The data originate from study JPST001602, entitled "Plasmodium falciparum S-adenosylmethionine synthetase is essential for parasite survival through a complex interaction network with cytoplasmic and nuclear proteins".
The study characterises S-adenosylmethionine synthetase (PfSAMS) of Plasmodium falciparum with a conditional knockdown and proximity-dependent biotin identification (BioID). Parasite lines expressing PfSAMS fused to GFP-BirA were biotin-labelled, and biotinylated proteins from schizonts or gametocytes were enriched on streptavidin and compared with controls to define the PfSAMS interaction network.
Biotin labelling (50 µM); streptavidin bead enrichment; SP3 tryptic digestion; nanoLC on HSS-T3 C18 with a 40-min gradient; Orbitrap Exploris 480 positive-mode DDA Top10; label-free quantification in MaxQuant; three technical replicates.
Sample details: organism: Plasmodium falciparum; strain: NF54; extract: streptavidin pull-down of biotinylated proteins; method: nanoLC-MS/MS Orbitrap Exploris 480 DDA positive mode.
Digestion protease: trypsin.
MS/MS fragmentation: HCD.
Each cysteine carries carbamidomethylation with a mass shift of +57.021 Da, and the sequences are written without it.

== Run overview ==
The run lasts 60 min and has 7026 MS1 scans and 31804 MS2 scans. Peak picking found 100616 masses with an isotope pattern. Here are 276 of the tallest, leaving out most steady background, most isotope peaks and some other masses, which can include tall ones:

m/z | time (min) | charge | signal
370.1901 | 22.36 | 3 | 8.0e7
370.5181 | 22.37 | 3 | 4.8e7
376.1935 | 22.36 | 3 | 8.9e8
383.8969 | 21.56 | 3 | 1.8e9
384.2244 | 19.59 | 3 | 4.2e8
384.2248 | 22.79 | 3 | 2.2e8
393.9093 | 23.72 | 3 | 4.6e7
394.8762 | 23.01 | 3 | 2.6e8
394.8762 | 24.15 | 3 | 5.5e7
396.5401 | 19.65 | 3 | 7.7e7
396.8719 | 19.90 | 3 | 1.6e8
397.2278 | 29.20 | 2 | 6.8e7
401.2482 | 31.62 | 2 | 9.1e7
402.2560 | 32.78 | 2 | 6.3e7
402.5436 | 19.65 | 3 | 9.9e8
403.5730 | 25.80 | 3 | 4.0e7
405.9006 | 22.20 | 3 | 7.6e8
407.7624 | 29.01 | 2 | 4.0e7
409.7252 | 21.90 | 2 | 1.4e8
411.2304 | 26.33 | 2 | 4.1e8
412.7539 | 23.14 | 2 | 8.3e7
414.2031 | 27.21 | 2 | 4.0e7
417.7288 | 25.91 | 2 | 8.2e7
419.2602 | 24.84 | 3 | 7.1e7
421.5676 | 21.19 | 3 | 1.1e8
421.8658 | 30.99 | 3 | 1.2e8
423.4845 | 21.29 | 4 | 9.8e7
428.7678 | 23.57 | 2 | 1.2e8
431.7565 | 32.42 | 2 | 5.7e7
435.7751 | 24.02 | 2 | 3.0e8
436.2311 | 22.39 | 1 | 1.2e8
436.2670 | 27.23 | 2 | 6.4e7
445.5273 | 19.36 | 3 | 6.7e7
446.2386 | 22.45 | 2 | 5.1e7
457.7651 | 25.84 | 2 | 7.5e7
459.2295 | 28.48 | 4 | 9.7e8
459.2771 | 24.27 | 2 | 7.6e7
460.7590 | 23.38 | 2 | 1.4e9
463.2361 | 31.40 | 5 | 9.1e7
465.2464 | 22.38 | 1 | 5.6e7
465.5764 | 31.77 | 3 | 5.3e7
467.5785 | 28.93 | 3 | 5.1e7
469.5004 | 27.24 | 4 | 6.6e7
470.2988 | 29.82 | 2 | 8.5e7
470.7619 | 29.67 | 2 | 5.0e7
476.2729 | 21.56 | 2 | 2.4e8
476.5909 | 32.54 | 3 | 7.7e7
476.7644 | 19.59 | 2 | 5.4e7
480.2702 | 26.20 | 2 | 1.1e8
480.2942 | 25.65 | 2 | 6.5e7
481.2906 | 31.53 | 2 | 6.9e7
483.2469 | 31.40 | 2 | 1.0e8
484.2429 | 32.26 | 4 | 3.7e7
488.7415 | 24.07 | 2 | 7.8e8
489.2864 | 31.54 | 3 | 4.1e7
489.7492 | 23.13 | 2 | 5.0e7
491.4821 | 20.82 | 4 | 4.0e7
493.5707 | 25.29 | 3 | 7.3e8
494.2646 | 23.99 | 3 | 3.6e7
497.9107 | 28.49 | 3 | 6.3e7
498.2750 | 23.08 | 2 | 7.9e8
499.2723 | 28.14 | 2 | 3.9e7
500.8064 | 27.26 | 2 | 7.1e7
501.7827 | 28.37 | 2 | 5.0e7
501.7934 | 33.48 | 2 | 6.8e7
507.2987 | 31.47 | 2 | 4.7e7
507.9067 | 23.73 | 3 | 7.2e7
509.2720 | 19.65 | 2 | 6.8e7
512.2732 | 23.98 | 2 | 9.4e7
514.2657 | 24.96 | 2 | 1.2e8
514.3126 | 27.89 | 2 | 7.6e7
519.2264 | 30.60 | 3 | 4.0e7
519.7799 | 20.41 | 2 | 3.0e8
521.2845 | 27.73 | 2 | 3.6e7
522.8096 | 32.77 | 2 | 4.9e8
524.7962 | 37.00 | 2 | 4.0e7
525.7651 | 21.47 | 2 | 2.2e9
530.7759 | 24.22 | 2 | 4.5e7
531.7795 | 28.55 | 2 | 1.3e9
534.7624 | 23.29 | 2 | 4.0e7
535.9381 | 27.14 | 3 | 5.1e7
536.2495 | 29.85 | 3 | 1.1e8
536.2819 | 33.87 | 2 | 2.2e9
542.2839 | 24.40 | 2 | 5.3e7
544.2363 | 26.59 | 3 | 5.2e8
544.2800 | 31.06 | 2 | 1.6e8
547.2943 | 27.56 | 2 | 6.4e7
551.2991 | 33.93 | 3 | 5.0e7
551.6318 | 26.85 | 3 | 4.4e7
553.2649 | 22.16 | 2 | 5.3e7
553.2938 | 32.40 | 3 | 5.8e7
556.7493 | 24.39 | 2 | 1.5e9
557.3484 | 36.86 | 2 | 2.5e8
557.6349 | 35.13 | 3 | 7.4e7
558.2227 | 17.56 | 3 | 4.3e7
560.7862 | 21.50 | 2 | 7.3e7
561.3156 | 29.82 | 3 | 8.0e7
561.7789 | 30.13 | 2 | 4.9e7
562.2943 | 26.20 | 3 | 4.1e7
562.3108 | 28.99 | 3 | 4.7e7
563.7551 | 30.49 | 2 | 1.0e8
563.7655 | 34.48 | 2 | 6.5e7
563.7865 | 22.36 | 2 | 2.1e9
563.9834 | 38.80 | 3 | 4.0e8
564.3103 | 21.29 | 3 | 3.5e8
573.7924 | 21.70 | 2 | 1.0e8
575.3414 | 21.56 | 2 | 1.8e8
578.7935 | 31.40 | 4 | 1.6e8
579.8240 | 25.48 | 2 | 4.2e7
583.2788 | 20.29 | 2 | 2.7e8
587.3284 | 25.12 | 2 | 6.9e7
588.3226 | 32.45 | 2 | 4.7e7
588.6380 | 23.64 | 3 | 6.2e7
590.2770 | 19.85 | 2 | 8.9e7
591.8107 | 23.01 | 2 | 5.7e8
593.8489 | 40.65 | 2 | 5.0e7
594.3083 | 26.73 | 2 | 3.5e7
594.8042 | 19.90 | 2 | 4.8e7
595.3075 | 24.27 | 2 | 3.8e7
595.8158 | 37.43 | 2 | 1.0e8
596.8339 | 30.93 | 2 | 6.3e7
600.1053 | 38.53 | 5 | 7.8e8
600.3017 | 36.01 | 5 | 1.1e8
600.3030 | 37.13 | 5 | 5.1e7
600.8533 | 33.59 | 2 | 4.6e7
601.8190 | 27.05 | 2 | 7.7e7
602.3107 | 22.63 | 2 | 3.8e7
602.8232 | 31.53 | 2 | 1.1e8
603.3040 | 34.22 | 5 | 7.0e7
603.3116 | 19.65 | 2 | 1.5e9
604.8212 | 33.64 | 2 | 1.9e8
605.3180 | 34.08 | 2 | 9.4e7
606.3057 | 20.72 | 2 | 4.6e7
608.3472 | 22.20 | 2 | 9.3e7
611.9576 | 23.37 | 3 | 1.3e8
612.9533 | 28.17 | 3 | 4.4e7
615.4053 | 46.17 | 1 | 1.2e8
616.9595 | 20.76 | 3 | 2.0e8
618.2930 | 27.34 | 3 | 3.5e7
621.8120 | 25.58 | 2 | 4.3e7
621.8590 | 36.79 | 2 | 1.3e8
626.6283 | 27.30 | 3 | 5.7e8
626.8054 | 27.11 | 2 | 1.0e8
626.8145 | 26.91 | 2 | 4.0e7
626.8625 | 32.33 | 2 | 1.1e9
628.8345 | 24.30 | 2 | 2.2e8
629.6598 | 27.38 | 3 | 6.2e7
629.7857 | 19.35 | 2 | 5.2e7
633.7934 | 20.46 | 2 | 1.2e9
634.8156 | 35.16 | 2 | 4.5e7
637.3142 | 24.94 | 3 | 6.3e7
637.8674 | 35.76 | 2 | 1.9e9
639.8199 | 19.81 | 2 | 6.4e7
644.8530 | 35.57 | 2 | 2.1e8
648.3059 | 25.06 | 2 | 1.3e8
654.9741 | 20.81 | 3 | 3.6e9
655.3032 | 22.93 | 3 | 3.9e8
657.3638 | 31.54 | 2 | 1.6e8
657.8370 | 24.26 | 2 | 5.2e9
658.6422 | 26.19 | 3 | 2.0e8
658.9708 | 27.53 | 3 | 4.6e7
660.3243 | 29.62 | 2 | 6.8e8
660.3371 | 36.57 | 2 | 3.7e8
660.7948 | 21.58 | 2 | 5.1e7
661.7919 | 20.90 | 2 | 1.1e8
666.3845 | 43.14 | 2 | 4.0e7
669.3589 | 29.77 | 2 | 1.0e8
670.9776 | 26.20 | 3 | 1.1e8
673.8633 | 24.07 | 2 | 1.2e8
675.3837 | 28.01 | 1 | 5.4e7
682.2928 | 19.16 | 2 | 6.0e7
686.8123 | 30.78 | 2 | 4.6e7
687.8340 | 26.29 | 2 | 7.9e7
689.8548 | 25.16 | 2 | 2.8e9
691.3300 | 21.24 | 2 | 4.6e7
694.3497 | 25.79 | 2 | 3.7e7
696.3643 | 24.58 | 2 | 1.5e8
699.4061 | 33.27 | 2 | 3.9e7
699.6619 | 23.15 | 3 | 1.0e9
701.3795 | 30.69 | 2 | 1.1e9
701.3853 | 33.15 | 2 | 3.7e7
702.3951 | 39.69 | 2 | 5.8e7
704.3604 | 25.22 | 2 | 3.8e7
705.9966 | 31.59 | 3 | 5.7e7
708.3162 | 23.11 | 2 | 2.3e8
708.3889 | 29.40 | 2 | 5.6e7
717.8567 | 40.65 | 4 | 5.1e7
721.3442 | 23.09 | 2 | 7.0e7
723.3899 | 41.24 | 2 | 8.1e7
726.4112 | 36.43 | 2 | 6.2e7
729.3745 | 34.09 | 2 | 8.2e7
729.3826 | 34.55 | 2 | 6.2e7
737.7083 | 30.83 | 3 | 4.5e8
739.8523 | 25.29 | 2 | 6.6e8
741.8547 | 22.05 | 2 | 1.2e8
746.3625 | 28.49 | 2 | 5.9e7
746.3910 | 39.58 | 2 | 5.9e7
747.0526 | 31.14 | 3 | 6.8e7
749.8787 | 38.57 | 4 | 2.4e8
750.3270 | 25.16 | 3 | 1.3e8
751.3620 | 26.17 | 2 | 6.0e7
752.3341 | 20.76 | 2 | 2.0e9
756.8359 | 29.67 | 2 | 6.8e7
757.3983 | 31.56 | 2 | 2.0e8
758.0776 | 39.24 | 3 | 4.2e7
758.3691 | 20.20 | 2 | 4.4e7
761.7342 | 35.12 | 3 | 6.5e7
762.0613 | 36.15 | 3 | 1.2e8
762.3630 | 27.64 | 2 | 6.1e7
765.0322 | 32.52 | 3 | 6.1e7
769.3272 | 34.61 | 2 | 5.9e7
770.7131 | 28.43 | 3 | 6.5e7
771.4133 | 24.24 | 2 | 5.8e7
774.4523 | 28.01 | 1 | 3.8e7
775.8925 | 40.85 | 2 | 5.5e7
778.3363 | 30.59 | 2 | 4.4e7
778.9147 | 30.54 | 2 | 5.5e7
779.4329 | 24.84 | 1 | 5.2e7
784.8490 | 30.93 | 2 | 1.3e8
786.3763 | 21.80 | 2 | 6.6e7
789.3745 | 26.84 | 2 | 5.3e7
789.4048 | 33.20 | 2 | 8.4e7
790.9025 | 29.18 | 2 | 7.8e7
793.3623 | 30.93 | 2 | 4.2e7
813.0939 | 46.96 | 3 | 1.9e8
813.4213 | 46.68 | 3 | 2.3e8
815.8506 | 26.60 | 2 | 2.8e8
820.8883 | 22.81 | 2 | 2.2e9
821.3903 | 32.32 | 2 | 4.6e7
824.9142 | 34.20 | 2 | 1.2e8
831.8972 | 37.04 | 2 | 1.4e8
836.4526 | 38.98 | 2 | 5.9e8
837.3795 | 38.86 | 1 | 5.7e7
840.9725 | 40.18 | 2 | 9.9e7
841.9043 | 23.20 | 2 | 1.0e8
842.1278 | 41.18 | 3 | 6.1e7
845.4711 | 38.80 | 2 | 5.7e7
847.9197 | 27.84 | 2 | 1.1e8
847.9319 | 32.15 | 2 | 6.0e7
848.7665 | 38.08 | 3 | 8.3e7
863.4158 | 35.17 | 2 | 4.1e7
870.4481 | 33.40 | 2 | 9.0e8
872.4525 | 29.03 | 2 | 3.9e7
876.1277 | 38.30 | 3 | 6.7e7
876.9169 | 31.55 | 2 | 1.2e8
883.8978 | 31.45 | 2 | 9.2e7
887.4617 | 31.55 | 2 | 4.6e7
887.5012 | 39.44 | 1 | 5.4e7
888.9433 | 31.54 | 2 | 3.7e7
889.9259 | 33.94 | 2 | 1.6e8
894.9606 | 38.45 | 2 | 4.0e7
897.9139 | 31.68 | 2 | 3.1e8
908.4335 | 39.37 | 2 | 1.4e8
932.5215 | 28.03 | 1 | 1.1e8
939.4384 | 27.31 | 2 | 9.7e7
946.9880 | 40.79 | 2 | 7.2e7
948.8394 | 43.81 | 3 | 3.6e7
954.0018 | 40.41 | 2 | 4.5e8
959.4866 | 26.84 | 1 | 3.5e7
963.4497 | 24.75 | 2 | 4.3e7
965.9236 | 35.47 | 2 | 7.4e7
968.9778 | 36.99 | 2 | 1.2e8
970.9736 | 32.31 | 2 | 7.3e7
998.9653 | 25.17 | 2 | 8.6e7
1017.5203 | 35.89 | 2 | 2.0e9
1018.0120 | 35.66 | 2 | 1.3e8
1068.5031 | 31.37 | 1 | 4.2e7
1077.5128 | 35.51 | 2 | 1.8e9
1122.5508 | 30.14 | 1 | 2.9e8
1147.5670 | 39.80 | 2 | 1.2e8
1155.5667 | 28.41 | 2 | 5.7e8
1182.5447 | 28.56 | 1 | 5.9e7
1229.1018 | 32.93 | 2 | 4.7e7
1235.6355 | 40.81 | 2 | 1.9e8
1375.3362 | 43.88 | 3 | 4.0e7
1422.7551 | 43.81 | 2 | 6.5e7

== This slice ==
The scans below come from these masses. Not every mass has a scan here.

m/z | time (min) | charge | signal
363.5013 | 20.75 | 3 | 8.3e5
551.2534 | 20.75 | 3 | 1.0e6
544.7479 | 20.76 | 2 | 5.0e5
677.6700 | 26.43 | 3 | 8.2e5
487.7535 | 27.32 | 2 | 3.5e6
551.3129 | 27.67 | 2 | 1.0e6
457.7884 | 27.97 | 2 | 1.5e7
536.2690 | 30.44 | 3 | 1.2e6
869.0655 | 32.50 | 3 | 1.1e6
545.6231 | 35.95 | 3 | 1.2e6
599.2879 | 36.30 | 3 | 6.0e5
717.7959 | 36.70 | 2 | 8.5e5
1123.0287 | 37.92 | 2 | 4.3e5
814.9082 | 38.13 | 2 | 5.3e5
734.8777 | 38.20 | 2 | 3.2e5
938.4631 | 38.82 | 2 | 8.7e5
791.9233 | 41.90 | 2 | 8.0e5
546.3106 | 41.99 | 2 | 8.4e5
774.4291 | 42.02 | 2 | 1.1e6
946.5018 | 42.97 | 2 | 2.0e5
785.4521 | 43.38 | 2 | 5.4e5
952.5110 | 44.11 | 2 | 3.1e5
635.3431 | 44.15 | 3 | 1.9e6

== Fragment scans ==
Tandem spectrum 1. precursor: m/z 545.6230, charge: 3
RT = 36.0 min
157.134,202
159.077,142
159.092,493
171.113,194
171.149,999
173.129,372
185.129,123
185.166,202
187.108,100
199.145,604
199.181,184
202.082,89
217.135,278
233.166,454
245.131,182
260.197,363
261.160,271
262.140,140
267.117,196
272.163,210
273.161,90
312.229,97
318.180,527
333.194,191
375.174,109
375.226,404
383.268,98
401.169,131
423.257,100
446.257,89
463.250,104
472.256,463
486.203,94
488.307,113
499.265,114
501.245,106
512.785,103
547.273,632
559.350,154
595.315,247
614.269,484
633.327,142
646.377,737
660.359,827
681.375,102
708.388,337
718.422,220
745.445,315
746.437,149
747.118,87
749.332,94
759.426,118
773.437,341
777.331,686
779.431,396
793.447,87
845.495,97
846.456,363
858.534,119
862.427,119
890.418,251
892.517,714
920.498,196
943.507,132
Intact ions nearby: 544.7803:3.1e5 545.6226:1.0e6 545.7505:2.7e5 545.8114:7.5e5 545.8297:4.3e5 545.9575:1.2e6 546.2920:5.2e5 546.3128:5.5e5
Ions assigned: 262.140 y2; 375.226 y3; 488.307 y4; 559.350 y5; 646.377 y6; 745.445 y7; 858.534 y8; 486.203 b5; 614.269 b7; 777.331 b8; 890.418 b9; 862.427 a9; 272.163 internal SAI
Potential peptides: {"GAHGYGAYLVSAILDK": "99%"}

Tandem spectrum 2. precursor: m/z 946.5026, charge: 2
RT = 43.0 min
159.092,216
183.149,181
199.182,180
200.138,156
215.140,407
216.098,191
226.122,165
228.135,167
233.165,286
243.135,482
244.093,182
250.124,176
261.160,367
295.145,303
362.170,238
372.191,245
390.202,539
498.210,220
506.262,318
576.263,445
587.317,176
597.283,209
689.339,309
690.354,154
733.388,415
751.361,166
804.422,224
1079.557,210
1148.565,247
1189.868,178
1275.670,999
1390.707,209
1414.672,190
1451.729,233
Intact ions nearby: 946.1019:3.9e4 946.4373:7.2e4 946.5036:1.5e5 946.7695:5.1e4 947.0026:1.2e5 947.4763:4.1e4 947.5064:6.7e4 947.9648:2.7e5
Ions assigned: 261.160 y2; 576.263 y5; 689.339 y6; 1079.557 y9; 1275.670 y11; 243.135 b2; 390.202 b3; 372.191 b3-H2O; 215.140 a2; 200.138 internal LN-CO; 216.098 internal EN-CO; 228.135 internal LN; 244.093 internal EN; 587.317 internal PVNYI
Potential peptides: {"EIFLNPVNYIIGEENK": "90%"}

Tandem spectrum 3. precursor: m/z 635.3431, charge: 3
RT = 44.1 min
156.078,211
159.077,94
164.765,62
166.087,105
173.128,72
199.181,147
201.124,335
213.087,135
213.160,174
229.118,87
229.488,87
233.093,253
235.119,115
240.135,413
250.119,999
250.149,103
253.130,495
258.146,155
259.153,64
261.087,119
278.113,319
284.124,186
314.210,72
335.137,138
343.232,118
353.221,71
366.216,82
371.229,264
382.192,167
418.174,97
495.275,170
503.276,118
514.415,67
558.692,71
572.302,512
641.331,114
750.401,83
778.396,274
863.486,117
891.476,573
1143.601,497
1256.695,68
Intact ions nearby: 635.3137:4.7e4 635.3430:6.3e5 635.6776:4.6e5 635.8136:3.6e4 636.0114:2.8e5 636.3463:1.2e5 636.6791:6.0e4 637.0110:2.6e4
Ions assigned: 156.078 y1; 253.130 y2; 366.216 y3; 503.276 y4; 1143.601 y10; 572.302 y10²⁺; 1256.695 y11; 278.113 b2; 335.137 b3; 235.119 y2-H2O; 261.087 b2-NH3; 418.174 b4-H2O; 250.119 a2; 159.077 internal GT; 173.128 internal TV-CO; 201.124 internal TV; 213.087 internal PD; 213.160 internal VL; 240.135 internal GTV-H2O; 258.146 internal GTV; 284.124 internal PDA; 314.210 internal TVL; 371.229 internal GTVL; 382.192 internal LMH; 495.275 internal LLMH
Potential peptides: {"NYGTVLIPDALLMHLPH": "99%"}

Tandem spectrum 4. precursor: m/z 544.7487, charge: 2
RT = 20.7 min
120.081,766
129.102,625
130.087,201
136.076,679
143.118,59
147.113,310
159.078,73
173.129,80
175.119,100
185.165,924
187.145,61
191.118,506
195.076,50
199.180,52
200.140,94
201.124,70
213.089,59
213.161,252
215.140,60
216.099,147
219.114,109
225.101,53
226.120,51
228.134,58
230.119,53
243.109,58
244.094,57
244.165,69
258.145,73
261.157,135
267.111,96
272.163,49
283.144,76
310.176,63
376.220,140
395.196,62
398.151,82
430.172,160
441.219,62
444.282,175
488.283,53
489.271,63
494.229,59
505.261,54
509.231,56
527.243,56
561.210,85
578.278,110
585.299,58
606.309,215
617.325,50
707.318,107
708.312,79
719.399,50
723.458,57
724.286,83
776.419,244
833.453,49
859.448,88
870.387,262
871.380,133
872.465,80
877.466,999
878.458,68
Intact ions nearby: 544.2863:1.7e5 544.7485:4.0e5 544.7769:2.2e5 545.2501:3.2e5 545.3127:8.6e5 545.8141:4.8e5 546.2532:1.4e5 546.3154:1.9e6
Ions assigned: 147.113 y1; 310.176 y2; 441.219 y3; 578.278 y4; 707.318 y5; 870.387 y6; 509.231 y7²⁺; 219.114 b2; 129.102 y1-H2O; 130.087 y1-NH3; 191.118 a2; 398.151 internal EHM; 430.172 internal YEH; 120.081 immonium F; 136.076 immonium Y
Potential peptides: {"AFYEHMYK": "99%"}
Probably mixed in: VITGLTETQK (2+), giving 213.161 b2; 376.220 y3; 505.261 y4; 606.309 y5; 719.399 y6; 776.419 y7; 877.466 y8

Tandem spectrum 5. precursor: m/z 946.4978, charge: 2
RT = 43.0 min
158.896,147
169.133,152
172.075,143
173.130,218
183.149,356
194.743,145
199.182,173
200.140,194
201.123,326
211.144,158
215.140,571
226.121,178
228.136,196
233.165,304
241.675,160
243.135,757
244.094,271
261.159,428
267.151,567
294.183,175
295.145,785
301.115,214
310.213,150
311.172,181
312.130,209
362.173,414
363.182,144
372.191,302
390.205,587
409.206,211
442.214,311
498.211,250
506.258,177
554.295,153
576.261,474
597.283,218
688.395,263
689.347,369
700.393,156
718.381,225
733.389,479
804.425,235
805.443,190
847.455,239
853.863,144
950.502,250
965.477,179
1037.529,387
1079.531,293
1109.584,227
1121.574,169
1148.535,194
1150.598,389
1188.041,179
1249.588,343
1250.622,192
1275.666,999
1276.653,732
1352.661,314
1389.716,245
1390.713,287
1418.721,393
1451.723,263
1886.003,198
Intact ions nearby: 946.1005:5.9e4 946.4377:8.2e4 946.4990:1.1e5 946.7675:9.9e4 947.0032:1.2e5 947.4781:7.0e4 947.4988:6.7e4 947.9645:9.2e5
The same precursor as scan 2 and at about the same time. Recurring here: that scan's b2, b3, y2, y5, y6 and y11.
Ions assigned: 261.159 y2; 576.261 y5; 689.347 y6; 965.477 y8; 1079.531 y9; 1275.666 y11; 1389.716 y12; 243.135 b2; 390.205 b3; 372.191 b3-H2O; 215.140 a2; 311.172 internal NPV; 1390.713 y12 isotope
Potential peptides: {"EIFLNPVNYIIGEENK": "99%"}

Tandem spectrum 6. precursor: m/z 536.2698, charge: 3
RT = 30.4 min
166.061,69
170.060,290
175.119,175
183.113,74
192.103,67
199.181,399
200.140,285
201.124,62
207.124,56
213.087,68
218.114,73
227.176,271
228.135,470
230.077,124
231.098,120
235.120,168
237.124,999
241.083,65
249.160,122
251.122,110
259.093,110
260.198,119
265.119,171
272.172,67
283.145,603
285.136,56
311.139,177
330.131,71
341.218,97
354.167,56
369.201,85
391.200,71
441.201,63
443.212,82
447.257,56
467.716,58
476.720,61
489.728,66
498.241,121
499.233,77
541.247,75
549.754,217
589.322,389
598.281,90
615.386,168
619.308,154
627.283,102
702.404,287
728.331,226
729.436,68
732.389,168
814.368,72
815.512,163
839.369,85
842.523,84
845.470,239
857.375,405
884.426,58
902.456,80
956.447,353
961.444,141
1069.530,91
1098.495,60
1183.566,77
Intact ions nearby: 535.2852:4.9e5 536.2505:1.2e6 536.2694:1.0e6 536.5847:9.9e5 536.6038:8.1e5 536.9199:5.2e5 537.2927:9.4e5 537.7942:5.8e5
Ions assigned: 175.119 y1; 369.201 y3; 498.241 y4; 627.283 y5; 728.331 y6; 857.375 y7; 956.447 y8; 1069.530 y9; 1183.566 y10; 311.139 b2; 839.369 y7-H2O; 283.145 a2; 341.218 internal INI; 391.200 internal YIN
Potential peptides: {"FYINIVETEEGHR": "99%"}

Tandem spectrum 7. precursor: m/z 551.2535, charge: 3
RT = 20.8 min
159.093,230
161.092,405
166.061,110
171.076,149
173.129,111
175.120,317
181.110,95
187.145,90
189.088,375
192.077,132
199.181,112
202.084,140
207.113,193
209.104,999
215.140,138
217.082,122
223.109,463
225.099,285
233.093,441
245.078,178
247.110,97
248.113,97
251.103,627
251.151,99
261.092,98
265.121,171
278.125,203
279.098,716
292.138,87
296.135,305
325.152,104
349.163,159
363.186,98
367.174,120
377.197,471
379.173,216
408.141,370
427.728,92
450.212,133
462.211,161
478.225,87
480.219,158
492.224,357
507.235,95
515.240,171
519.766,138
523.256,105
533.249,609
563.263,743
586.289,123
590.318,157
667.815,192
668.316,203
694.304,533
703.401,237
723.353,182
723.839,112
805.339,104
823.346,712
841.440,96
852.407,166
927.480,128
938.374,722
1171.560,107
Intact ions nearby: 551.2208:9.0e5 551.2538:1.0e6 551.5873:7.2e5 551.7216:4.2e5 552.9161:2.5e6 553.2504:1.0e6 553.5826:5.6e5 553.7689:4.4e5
Ions assigned: 363.186 y3; 590.318 y5; 703.401 y6; 927.480 y8; 1171.560 y10; 586.289 y10²⁺; 667.815 y11²⁺; 189.088 b2; 519.766 y9-H2O²⁺; 171.076 b2-H2O; 161.092 a2; 668.316 y11²⁺ isotope
Potential peptides: {"TSEYDESHLLNSEK": "90%"}
Probably mixed in: YDEMADAMR (2+), giving 175.120 y1; 279.098 b2; 377.197 y3; 408.141 b3; 492.224 y4; 563.263 y5; 694.304 y6; 823.346 y7; 938.374 y8

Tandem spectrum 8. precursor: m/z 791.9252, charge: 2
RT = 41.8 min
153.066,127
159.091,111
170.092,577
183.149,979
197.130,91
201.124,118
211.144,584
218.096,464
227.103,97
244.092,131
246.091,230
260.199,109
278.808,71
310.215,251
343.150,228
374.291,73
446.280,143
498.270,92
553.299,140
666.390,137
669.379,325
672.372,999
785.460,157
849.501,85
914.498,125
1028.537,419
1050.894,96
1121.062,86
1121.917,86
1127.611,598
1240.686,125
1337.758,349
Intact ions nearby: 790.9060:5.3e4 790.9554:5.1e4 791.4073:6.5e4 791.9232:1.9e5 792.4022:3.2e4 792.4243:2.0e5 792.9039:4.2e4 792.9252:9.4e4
Ions assigned: 260.199 y2; 446.280 y3; 672.372 y5; 785.460 y6; 914.498 y7; 1028.537 y8; 1127.611 y9; 1240.686 y10; 1337.758 y11; 669.379 y11²⁺; 246.091 b2; 343.150 b3; 218.096 a2; 183.149 internal PI-CO; 211.144 internal PI; 227.103 internal PE; 244.092 internal NE; 310.215 internal PIV; 553.299 internal PIVNE; 159.091 immonium W
Potential peptides: {"NMPIVNEIPEWLK": "90%"}

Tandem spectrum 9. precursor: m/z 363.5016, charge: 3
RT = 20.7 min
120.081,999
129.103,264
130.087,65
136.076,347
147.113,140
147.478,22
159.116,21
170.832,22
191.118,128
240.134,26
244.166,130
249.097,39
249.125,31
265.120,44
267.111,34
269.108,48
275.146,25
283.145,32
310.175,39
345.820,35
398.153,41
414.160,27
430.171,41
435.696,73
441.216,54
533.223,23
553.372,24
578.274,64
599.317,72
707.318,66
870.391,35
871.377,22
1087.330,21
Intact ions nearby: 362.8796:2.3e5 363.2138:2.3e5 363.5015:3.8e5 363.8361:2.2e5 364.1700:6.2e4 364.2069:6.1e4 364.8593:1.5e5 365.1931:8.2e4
Same neutral mass as scan 4, in a different charge state and at about the same time. The peaks in common include scan 4's y1, y2, y3, y4, y5 and y6.
Ions assigned: 147.113 y1; 310.175 y2; 441.216 y3; 578.274 y4; 707.318 y5; 870.391 y6; 435.696 y6²⁺; 129.103 y1-H2O; 130.087 y1-NH3; 191.118 a2; 249.097 internal EH-H2O; 267.111 internal EH; 269.108 internal HM; 430.171 internal YEH; 120.081 immonium F; 136.076 immonium Y
Potential peptides: {"AFYEHMYK": "99%"}

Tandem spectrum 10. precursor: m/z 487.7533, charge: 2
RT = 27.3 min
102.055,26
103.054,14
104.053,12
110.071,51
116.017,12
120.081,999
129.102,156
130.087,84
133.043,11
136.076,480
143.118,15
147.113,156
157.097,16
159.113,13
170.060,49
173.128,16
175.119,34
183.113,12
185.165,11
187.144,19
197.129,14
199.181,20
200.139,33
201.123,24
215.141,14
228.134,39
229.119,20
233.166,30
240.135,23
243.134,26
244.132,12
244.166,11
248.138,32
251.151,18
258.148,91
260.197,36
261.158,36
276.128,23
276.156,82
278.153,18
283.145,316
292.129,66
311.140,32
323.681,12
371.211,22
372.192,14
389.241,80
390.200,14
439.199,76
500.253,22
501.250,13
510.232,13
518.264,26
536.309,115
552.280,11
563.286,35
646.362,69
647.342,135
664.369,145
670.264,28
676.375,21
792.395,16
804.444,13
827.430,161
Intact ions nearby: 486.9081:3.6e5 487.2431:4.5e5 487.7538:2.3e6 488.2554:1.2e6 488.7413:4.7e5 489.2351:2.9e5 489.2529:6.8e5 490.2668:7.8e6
Ions assigned: 147.113 y1; 276.156 y2; 389.241 y3; 536.309 y4; 664.369 y5; 827.430 y6; 311.140 b2; 439.199 b3; 129.102 y1-H2O; 130.087 y1-NH3; 258.148 y2-H2O; 646.362 y5-H2O; 647.342 y5-NH3; 323.681 y5-H2O²⁺; 283.145 a2; 215.141 internal IE-CO; 233.166 internal FI-CO; 243.134 internal IE; 261.158 internal FI; 292.129 internal YQ; 518.264 internal QFIE; 552.280 internal YQFI; 102.055 immonium E; 120.081 immonium F; 136.076 immonium Y
Potential peptides: {"FYQFIEK": "99%"}
Probably mixed in: LHGSDCILGVEMK (3+), giving 251.151 b2; 278.153 y2; 510.232 b5; 563.286 y5; 670.264 b6; 676.375 y6

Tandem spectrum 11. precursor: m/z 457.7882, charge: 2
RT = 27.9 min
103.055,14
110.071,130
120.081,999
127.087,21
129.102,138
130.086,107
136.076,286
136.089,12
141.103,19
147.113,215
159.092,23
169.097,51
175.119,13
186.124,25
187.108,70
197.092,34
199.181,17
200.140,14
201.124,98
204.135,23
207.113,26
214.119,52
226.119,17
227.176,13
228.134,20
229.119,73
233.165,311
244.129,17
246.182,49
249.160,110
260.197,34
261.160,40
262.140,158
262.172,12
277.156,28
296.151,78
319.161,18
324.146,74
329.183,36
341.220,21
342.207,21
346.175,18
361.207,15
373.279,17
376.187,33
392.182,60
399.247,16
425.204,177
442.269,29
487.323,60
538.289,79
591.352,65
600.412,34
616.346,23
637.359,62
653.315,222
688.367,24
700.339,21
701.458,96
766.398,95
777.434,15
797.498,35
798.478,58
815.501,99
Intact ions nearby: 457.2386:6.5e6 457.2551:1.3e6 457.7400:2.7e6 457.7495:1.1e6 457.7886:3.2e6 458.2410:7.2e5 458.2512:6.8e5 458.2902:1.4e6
Ions assigned: 147.113 y1; 260.197 y2; 373.279 y3; 487.323 y4; 600.412 y5; 701.458 y6; 815.501 y7; 214.119 b2; 129.102 y1-H2O; 130.086 y1-NH3; 798.478 y7-NH3; 399.247 y7-H2O²⁺; 197.092 b2-NH3; 186.124 a2
Potential peptides: {"VNTINLLK": "99%"}

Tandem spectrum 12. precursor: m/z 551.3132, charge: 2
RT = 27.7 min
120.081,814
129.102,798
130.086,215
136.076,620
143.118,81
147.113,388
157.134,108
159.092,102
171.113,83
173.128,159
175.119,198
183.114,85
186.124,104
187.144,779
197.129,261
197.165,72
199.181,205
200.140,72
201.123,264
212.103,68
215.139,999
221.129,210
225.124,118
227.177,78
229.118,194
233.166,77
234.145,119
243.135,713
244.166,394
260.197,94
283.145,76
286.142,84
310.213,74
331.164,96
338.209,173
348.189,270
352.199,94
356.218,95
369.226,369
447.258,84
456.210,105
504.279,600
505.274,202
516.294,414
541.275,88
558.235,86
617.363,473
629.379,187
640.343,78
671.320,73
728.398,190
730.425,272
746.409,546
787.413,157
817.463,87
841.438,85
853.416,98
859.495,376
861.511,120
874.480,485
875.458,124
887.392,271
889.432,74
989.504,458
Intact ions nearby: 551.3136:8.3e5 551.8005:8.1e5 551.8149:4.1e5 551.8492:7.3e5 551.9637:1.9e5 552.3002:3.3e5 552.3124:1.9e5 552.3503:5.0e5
Ions assigned: 147.113 y1; 234.145 y2; 348.189 y3; 447.258 y4; 504.279 y5; 617.363 y6; 746.409 y7; 859.495 y8; 243.135 b2; 356.218 b3; 129.102 y1-H2O; 130.086 y1-NH3; 331.164 y3-NH3; 728.398 y7-H2O; 225.124 b2-H2O; 338.209 b3-H2O; 215.139 a2
Potential peptides: {"ELIEIGVNSK": "99%"}
Probably mixed in: IDGSTIFPPR (2+), giving 175.119 y1; 229.118 b2; 286.142 b3; 369.226 y3; 516.294 y4; 629.379 y5; 730.425 y6; 817.463 y7; 874.480 y8; 989.504 y9

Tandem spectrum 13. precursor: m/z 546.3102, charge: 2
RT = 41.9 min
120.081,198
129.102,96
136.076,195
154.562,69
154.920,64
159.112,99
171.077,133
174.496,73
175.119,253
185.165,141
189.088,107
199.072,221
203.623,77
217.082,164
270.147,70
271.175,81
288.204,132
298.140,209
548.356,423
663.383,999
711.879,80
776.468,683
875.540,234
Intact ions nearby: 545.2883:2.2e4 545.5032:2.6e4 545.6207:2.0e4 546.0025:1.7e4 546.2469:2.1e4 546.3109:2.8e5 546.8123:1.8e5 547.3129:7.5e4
Ions assigned: 175.119 y1; 288.204 y2; 548.356 y4; 663.383 y5; 776.468 y6; 875.540 y7; 217.082 b2; 271.175 y2-NH3; 199.072 b2-H2O; 298.140 b3-H2O; 189.088 a2; 120.081 immonium F
Potential peptides: {"ESVIDFILR": "99%"}

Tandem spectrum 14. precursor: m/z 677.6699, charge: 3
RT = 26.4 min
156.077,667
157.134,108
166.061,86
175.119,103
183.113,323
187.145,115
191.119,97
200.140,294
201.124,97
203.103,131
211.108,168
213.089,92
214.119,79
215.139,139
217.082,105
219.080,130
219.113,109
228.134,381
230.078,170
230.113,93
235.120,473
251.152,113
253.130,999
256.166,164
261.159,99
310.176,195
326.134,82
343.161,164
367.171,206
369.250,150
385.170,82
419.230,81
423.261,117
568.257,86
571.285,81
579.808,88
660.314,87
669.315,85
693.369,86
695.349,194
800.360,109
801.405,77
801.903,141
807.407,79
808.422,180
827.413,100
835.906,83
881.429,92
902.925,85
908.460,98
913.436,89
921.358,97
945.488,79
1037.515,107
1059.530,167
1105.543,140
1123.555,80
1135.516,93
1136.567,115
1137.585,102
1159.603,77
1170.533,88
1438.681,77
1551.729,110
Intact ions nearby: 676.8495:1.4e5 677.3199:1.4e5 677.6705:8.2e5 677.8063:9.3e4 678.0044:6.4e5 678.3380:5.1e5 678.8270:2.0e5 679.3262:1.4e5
Ions assigned: 156.077 y1; 253.130 y2; 367.171 y3; 695.349 y6; 808.422 y7; 945.488 y8; 1059.530 y9; 579.808 y10²⁺; 693.369 y12²⁺; 801.405 y14²⁺; 228.134 b2; 343.161 b3; 1551.729 b14; 235.120 y2-H2O; 571.285 y10-NH3²⁺; 835.906 y15-H2O²⁺; 211.108 b2-NH3; 326.134 b3-NH3; 660.314 b12-NH3²⁺; 881.429 b16-NH3²⁺; 200.140 a2; 187.145 internal TI-CO; 214.119 internal VN; 215.139 internal TI; 217.082 internal SE; 230.078 internal ND; 251.152 internal HI; 801.903 y14²⁺ isotope
Potential peptides: {"LNDSSENLVNHINTINPH": "99%"}

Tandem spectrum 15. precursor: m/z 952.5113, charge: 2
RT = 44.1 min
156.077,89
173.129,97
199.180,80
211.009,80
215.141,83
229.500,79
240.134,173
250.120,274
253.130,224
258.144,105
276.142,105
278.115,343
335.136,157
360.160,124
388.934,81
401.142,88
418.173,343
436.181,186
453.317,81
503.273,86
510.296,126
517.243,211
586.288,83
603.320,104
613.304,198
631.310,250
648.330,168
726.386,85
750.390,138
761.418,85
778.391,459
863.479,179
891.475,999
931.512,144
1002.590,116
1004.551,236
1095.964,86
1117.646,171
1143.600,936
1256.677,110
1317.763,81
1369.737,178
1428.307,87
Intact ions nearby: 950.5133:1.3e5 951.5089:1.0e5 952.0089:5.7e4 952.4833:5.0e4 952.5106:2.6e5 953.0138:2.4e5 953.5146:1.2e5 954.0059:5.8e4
Same neutral mass as scan 3, in a different charge state and at about the same time. Shared peaks include that scan's b2, b3, y1, y2, y4, y10 and y11.
Ions assigned: 156.077 y1; 253.130 y2; 503.273 y4; 931.512 y8; 1143.600 y10; 1256.677 y11; 278.115 b2; 335.136 b3; 436.181 b4; 648.330 b6; 761.418 b7; 418.173 b4-H2O; 517.243 b5-H2O; 631.310 b6-NH3; 250.120 a2; 240.134 internal GTV-H2O; 258.144 internal GTV
Potential peptides: {"NYGTVLIPDALLMHLPH": "99%"}

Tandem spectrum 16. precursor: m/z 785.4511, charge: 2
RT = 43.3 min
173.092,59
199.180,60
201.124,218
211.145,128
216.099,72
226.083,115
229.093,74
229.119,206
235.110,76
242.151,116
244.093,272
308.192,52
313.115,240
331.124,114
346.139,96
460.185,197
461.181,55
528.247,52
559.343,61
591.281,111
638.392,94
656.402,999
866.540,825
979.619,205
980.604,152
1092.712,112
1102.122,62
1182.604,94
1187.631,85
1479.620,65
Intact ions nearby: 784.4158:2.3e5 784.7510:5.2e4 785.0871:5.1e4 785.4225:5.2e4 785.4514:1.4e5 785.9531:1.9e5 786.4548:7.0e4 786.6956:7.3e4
Ions assigned: 559.343 y5; 656.402 y6; 866.540 y8; 979.619 y9; 1092.712 y10; 244.093 b2; 331.124 b3; 591.281 b5; 638.392 y6-H2O; 226.083 b2-H2O; 313.115 b3-H2O; 460.185 b4-H2O; 216.099 a2; 211.145 internal LP; 235.110 internal SF
Potential peptides: {"NESFLLPLPPLTTK": "99%"}

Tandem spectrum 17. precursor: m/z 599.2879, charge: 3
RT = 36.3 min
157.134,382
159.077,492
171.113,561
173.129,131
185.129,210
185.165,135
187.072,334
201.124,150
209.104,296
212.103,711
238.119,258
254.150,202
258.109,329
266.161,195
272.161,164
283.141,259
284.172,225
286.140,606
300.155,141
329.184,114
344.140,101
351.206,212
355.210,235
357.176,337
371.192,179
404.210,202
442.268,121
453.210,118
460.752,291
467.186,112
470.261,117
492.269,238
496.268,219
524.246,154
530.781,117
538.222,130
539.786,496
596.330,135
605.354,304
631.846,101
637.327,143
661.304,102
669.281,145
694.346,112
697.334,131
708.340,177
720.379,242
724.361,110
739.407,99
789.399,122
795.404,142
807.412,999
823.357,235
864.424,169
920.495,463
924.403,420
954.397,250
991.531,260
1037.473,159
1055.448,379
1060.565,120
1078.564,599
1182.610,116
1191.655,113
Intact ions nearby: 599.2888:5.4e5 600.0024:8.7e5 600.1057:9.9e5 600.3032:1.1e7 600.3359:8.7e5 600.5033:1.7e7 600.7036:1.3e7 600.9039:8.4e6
Ions assigned: 344.140 y3; 171.113 b2; 286.140 b3; 357.176 b4; 864.424 b8; 329.184 a4
Potential peptides: {"GLDAHLEQIFQEAHGM": "45%"}

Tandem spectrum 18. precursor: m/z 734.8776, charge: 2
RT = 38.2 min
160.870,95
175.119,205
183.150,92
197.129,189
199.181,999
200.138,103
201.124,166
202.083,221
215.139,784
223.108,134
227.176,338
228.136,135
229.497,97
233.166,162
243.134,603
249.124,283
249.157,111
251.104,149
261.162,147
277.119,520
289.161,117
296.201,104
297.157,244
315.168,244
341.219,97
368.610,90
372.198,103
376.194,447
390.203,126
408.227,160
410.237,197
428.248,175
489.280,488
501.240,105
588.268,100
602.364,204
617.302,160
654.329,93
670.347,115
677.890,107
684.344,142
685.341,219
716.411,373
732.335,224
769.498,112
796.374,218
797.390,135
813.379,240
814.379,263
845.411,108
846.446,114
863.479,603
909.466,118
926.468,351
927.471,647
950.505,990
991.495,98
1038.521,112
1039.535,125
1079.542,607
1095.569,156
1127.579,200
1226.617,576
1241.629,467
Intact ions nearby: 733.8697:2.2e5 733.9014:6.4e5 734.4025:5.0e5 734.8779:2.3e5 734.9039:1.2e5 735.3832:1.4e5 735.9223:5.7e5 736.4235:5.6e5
Ions assigned: 175.119 y1; 289.161 y2; 376.194 y3; 489.280 y4; 602.364 y5; 716.411 y6; 863.479 y7; 950.505 y8; 1079.542 y9; 1226.617 y10; 670.347 y11²⁺; 243.134 b2; 390.203 b3; 846.446 y7-NH3; 372.198 b3-H2O; 501.240 b4-H2O; 588.268 b5-H2O; 215.139 a2; 199.181 internal IL-CO; 200.138 internal NI-CO; 201.124 internal LS; 202.083 internal SN; 227.176 internal IL; 228.136 internal NI; 233.166 internal LF-CO; 249.124 internal FE-CO; 261.162 internal LF; 277.119 internal FE; 297.157 internal LSN-H2O; 315.168 internal LSN; 341.219 internal NIL; 428.248 internal NILS
Potential peptides: {"ELFESFNILSNR": "99%"}

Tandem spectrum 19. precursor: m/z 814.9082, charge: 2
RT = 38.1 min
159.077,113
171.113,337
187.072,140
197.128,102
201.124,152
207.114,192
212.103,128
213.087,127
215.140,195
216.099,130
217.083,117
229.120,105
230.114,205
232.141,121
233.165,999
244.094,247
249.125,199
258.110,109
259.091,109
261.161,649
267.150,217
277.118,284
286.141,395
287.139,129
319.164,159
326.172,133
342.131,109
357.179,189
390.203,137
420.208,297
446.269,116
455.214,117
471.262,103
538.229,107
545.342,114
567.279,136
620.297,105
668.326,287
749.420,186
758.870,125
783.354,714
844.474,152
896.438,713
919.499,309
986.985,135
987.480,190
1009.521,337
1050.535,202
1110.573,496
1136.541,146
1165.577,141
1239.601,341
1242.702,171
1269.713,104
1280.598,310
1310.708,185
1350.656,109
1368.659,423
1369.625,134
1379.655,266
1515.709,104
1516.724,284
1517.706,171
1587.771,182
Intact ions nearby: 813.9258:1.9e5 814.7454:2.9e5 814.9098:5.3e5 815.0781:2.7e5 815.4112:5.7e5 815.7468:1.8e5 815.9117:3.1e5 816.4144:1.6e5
Ions assigned: 319.164 y3; 420.208 y4; 567.279 y5; 668.326 y6; 783.354 y7; 896.438 y8; 1009.521 y9; 1110.573 y10; 1239.601 y11; 1368.659 y12; 1515.709 y13; 261.161 b2; 390.203 b3; 620.297 b5; 1350.656 y12-H2O; 233.165 a2; 159.077 internal TG; 197.128 internal TL-H2O; 201.124 internal ID-CO; 215.140 internal TL; 217.083 internal DT; 229.120 internal ID; 249.125 internal TF; 259.091 internal EE; 277.118 internal FE
Potential peptides: {"IFEETLIDTFTGDK": "99%"}

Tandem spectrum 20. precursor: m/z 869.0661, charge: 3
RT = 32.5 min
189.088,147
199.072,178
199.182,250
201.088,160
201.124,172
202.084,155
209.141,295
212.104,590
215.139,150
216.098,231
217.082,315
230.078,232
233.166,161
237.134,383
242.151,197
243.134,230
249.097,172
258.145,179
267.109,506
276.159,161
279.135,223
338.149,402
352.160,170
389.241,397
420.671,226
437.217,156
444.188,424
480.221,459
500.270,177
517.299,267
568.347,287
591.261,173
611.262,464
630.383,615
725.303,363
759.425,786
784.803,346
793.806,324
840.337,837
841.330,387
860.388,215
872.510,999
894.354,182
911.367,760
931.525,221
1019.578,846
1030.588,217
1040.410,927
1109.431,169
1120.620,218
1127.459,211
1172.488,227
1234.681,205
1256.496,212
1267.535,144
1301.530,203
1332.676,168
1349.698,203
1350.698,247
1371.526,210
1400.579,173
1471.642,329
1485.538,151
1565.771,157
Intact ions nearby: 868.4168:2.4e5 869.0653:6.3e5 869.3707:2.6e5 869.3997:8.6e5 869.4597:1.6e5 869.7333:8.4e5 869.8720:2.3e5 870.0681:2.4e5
Ions assigned: 276.159 y2; 389.241 y3; 517.299 y4; 630.383 y5; 759.425 y6; 872.510 y7; 1019.578 y8; 1120.620 y9; 1234.681 y10; 1349.698 y11; 1565.771 y13; 237.134 b2; 352.160 b3; 480.221 b4; 611.262 b5; 725.303 b6; 840.337 b7; 420.671 b7²⁺; 911.367 b8; 1040.410 b9; 1127.459 b10; 1256.496 b11; 1371.526 b12; 1485.538 b13; 793.806 b14²⁺; 258.145 y2-H2O; 500.270 y4-NH3; 1332.676 y11-NH3; 894.354 b8-NH3; 1109.431 b10-H2O; 784.803 b14-H2O²⁺; 209.141 a2; 189.088 internal ES-CO; 199.072 internal ES-H2O; 201.088 internal AE; 202.084 internal ND-CO; 215.139 internal LE-CO; 216.098 internal NT; 217.082 internal ES; 230.078 internal ND; 242.151 internal LQ; 243.134 internal LE; 1350.698 y11 isotope
Potential peptides: {"HVDQMNDAESEDNTFLELQLEK": "99%"}

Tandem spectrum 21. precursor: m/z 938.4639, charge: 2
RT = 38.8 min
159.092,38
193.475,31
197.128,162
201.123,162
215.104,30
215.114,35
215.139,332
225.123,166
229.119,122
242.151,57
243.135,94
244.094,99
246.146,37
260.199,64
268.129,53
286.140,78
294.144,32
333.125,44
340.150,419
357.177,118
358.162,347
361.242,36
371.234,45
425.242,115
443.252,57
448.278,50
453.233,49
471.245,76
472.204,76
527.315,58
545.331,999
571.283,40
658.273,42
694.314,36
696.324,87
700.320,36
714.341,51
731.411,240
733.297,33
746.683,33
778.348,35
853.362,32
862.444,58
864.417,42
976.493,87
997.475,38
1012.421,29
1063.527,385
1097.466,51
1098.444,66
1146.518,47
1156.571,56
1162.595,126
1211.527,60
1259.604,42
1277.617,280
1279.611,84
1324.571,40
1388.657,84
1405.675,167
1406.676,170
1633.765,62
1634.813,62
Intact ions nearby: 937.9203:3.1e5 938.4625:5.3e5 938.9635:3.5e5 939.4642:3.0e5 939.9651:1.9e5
Ions assigned: 260.199 y2; 361.242 y3; 448.278 y4; 545.331 y5; 731.411 y6; 862.444 y7; 976.493 y8; 1063.527 y9; 1162.595 y10; 1277.617 y11; 1405.675 y12; 243.135 b2; 358.162 b3; 471.245 b4; 714.341 b6; 527.315 y5-H2O; 1259.604 y11-H2O; 1388.657 y12-NH3; 225.123 b2-H2O; 340.150 b3-H2O; 453.233 b4-H2O; 696.324 b6-H2O; 215.139 a2; 443.252 a4; 201.123 internal ID-CO; 215.104 internal DV; 229.119 internal ID; 242.151 internal LQ; 244.094 internal QD; 268.129 internal PST-H2O; 286.140 internal PST; 333.125 internal SNM; 357.177 internal DLQ; 472.204 internal DLQD; 159.092 immonium W; 1406.676 y12 isotope
Potential peptides: {"EIDLQDVSNMWPSTIK": "99%"}

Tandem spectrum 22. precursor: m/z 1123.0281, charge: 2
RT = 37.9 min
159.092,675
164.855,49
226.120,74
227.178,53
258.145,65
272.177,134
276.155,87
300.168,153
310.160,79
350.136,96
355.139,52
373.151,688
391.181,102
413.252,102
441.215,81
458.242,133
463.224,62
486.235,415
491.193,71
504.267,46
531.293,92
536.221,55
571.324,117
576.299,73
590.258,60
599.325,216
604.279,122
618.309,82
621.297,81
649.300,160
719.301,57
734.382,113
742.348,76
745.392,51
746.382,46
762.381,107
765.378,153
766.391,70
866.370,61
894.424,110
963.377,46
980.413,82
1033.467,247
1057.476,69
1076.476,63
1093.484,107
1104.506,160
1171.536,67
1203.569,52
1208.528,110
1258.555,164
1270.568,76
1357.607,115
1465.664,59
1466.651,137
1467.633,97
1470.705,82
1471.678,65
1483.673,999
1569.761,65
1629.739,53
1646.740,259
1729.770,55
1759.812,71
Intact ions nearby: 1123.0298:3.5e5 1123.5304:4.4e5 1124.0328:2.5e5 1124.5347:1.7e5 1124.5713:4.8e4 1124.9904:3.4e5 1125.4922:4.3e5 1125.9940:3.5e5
Ions assigned: 276.155 y2; 391.181 y3; 504.267 y4; 618.309 y5; 765.378 y6; 894.424 y7; 1057.476 y8; 1171.536 y9; 1258.555 y10; 1483.673 y12; 742.348 y12²⁺; 1646.740 y13; 1759.812 y14; 373.151 b3; 486.235 b4; 599.325 b5; 762.381 b6; 258.145 y2-H2O; 1465.664 y12-H2O; 1466.651 y12-NH3; 355.139 b3-H2O; 458.242 a4; 571.324 a5; 734.382 a6; 226.120 internal PQ; 272.177 internal WL-CO; 300.168 internal WL; 413.252 internal WLL; 590.258 internal PQSNY; 719.301 internal PQSNYE; 159.092 immonium W
Potential peptides: {"GEWLLYPQSNYEFNIDEK": "99%"}

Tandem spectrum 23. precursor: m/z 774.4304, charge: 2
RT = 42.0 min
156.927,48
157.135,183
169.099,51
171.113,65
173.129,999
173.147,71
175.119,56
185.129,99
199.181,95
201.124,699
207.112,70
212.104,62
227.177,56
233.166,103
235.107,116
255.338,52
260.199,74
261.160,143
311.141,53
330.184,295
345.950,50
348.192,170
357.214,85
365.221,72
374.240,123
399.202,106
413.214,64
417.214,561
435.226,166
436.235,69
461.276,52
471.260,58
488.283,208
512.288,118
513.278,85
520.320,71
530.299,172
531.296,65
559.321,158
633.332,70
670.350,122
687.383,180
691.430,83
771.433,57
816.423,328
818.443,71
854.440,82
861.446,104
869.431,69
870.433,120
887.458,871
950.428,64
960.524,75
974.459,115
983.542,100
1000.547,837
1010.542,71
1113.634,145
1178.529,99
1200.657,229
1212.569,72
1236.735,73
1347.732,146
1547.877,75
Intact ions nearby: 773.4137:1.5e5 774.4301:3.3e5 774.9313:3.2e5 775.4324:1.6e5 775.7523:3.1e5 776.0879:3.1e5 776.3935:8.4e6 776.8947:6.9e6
Ions assigned: 260.199 y2; 374.240 y3; 488.283 y4; 559.321 y5; 687.383 y6; 816.423 y7; 887.458 y8; 1000.547 y9; 1113.634 y10; 1200.657 y11; 1347.732 y12; 201.124 b2; 348.192 b3; 435.226 b4; 357.214 y3-NH3; 471.260 y4-NH3; 670.350 y6-NH3; 870.433 y8-NH3; 330.184 b3-H2O; 417.214 b4-H2O; 530.299 b5-H2O; 173.129 a2; 157.135 internal LA-CO; 185.129 internal LA; 199.181 internal IL-CO; 207.112 internal FS-CO; 227.177 internal IL; 233.166 internal IF-CO; 235.107 internal FS; 261.160 internal IF; 413.214 internal ANNL; 461.276 internal IFSI
Potential peptides: {"SIFSILAEQANNLK": "99%"}

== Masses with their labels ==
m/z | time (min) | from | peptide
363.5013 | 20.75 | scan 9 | AFYEHMYK
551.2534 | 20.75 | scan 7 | TSEYDESHLLNSEK
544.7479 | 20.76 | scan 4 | AFYEHMYK
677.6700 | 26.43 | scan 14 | LNDSSENLVNHINTINPH
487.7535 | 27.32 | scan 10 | FYQFIEK
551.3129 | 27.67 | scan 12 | ELIEIGVNSK
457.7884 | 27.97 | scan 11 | VNTINLLK
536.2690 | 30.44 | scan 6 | FYINIVETEEGHR
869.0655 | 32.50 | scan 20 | HVDQMNDAESEDNTFLELQLEK
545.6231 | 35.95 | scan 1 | GAHGYGAYLVSAILDK
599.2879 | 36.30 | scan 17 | GLDAHLEQIFQEAHGM (only a guess)
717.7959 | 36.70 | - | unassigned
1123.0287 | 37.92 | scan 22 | GEWLLYPQSNYEFNIDEK
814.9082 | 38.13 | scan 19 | IFEETLIDTFTGDK
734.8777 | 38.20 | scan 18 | ELFESFNILSNR
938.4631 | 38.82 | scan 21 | EIDLQDVSNMWPSTIK
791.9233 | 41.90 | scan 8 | NMPIVNEIPEWLK
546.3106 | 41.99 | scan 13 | ESVIDFILR
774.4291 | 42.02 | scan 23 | SIFSILAEQANNLK
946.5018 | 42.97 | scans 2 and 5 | EIFLNPVNYIIGEENK
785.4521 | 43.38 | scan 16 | NESFLLPLPPLTTK
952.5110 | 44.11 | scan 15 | NYGTVLIPDALLMHLPH
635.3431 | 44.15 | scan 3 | NYGTVLIPDALLMHLPH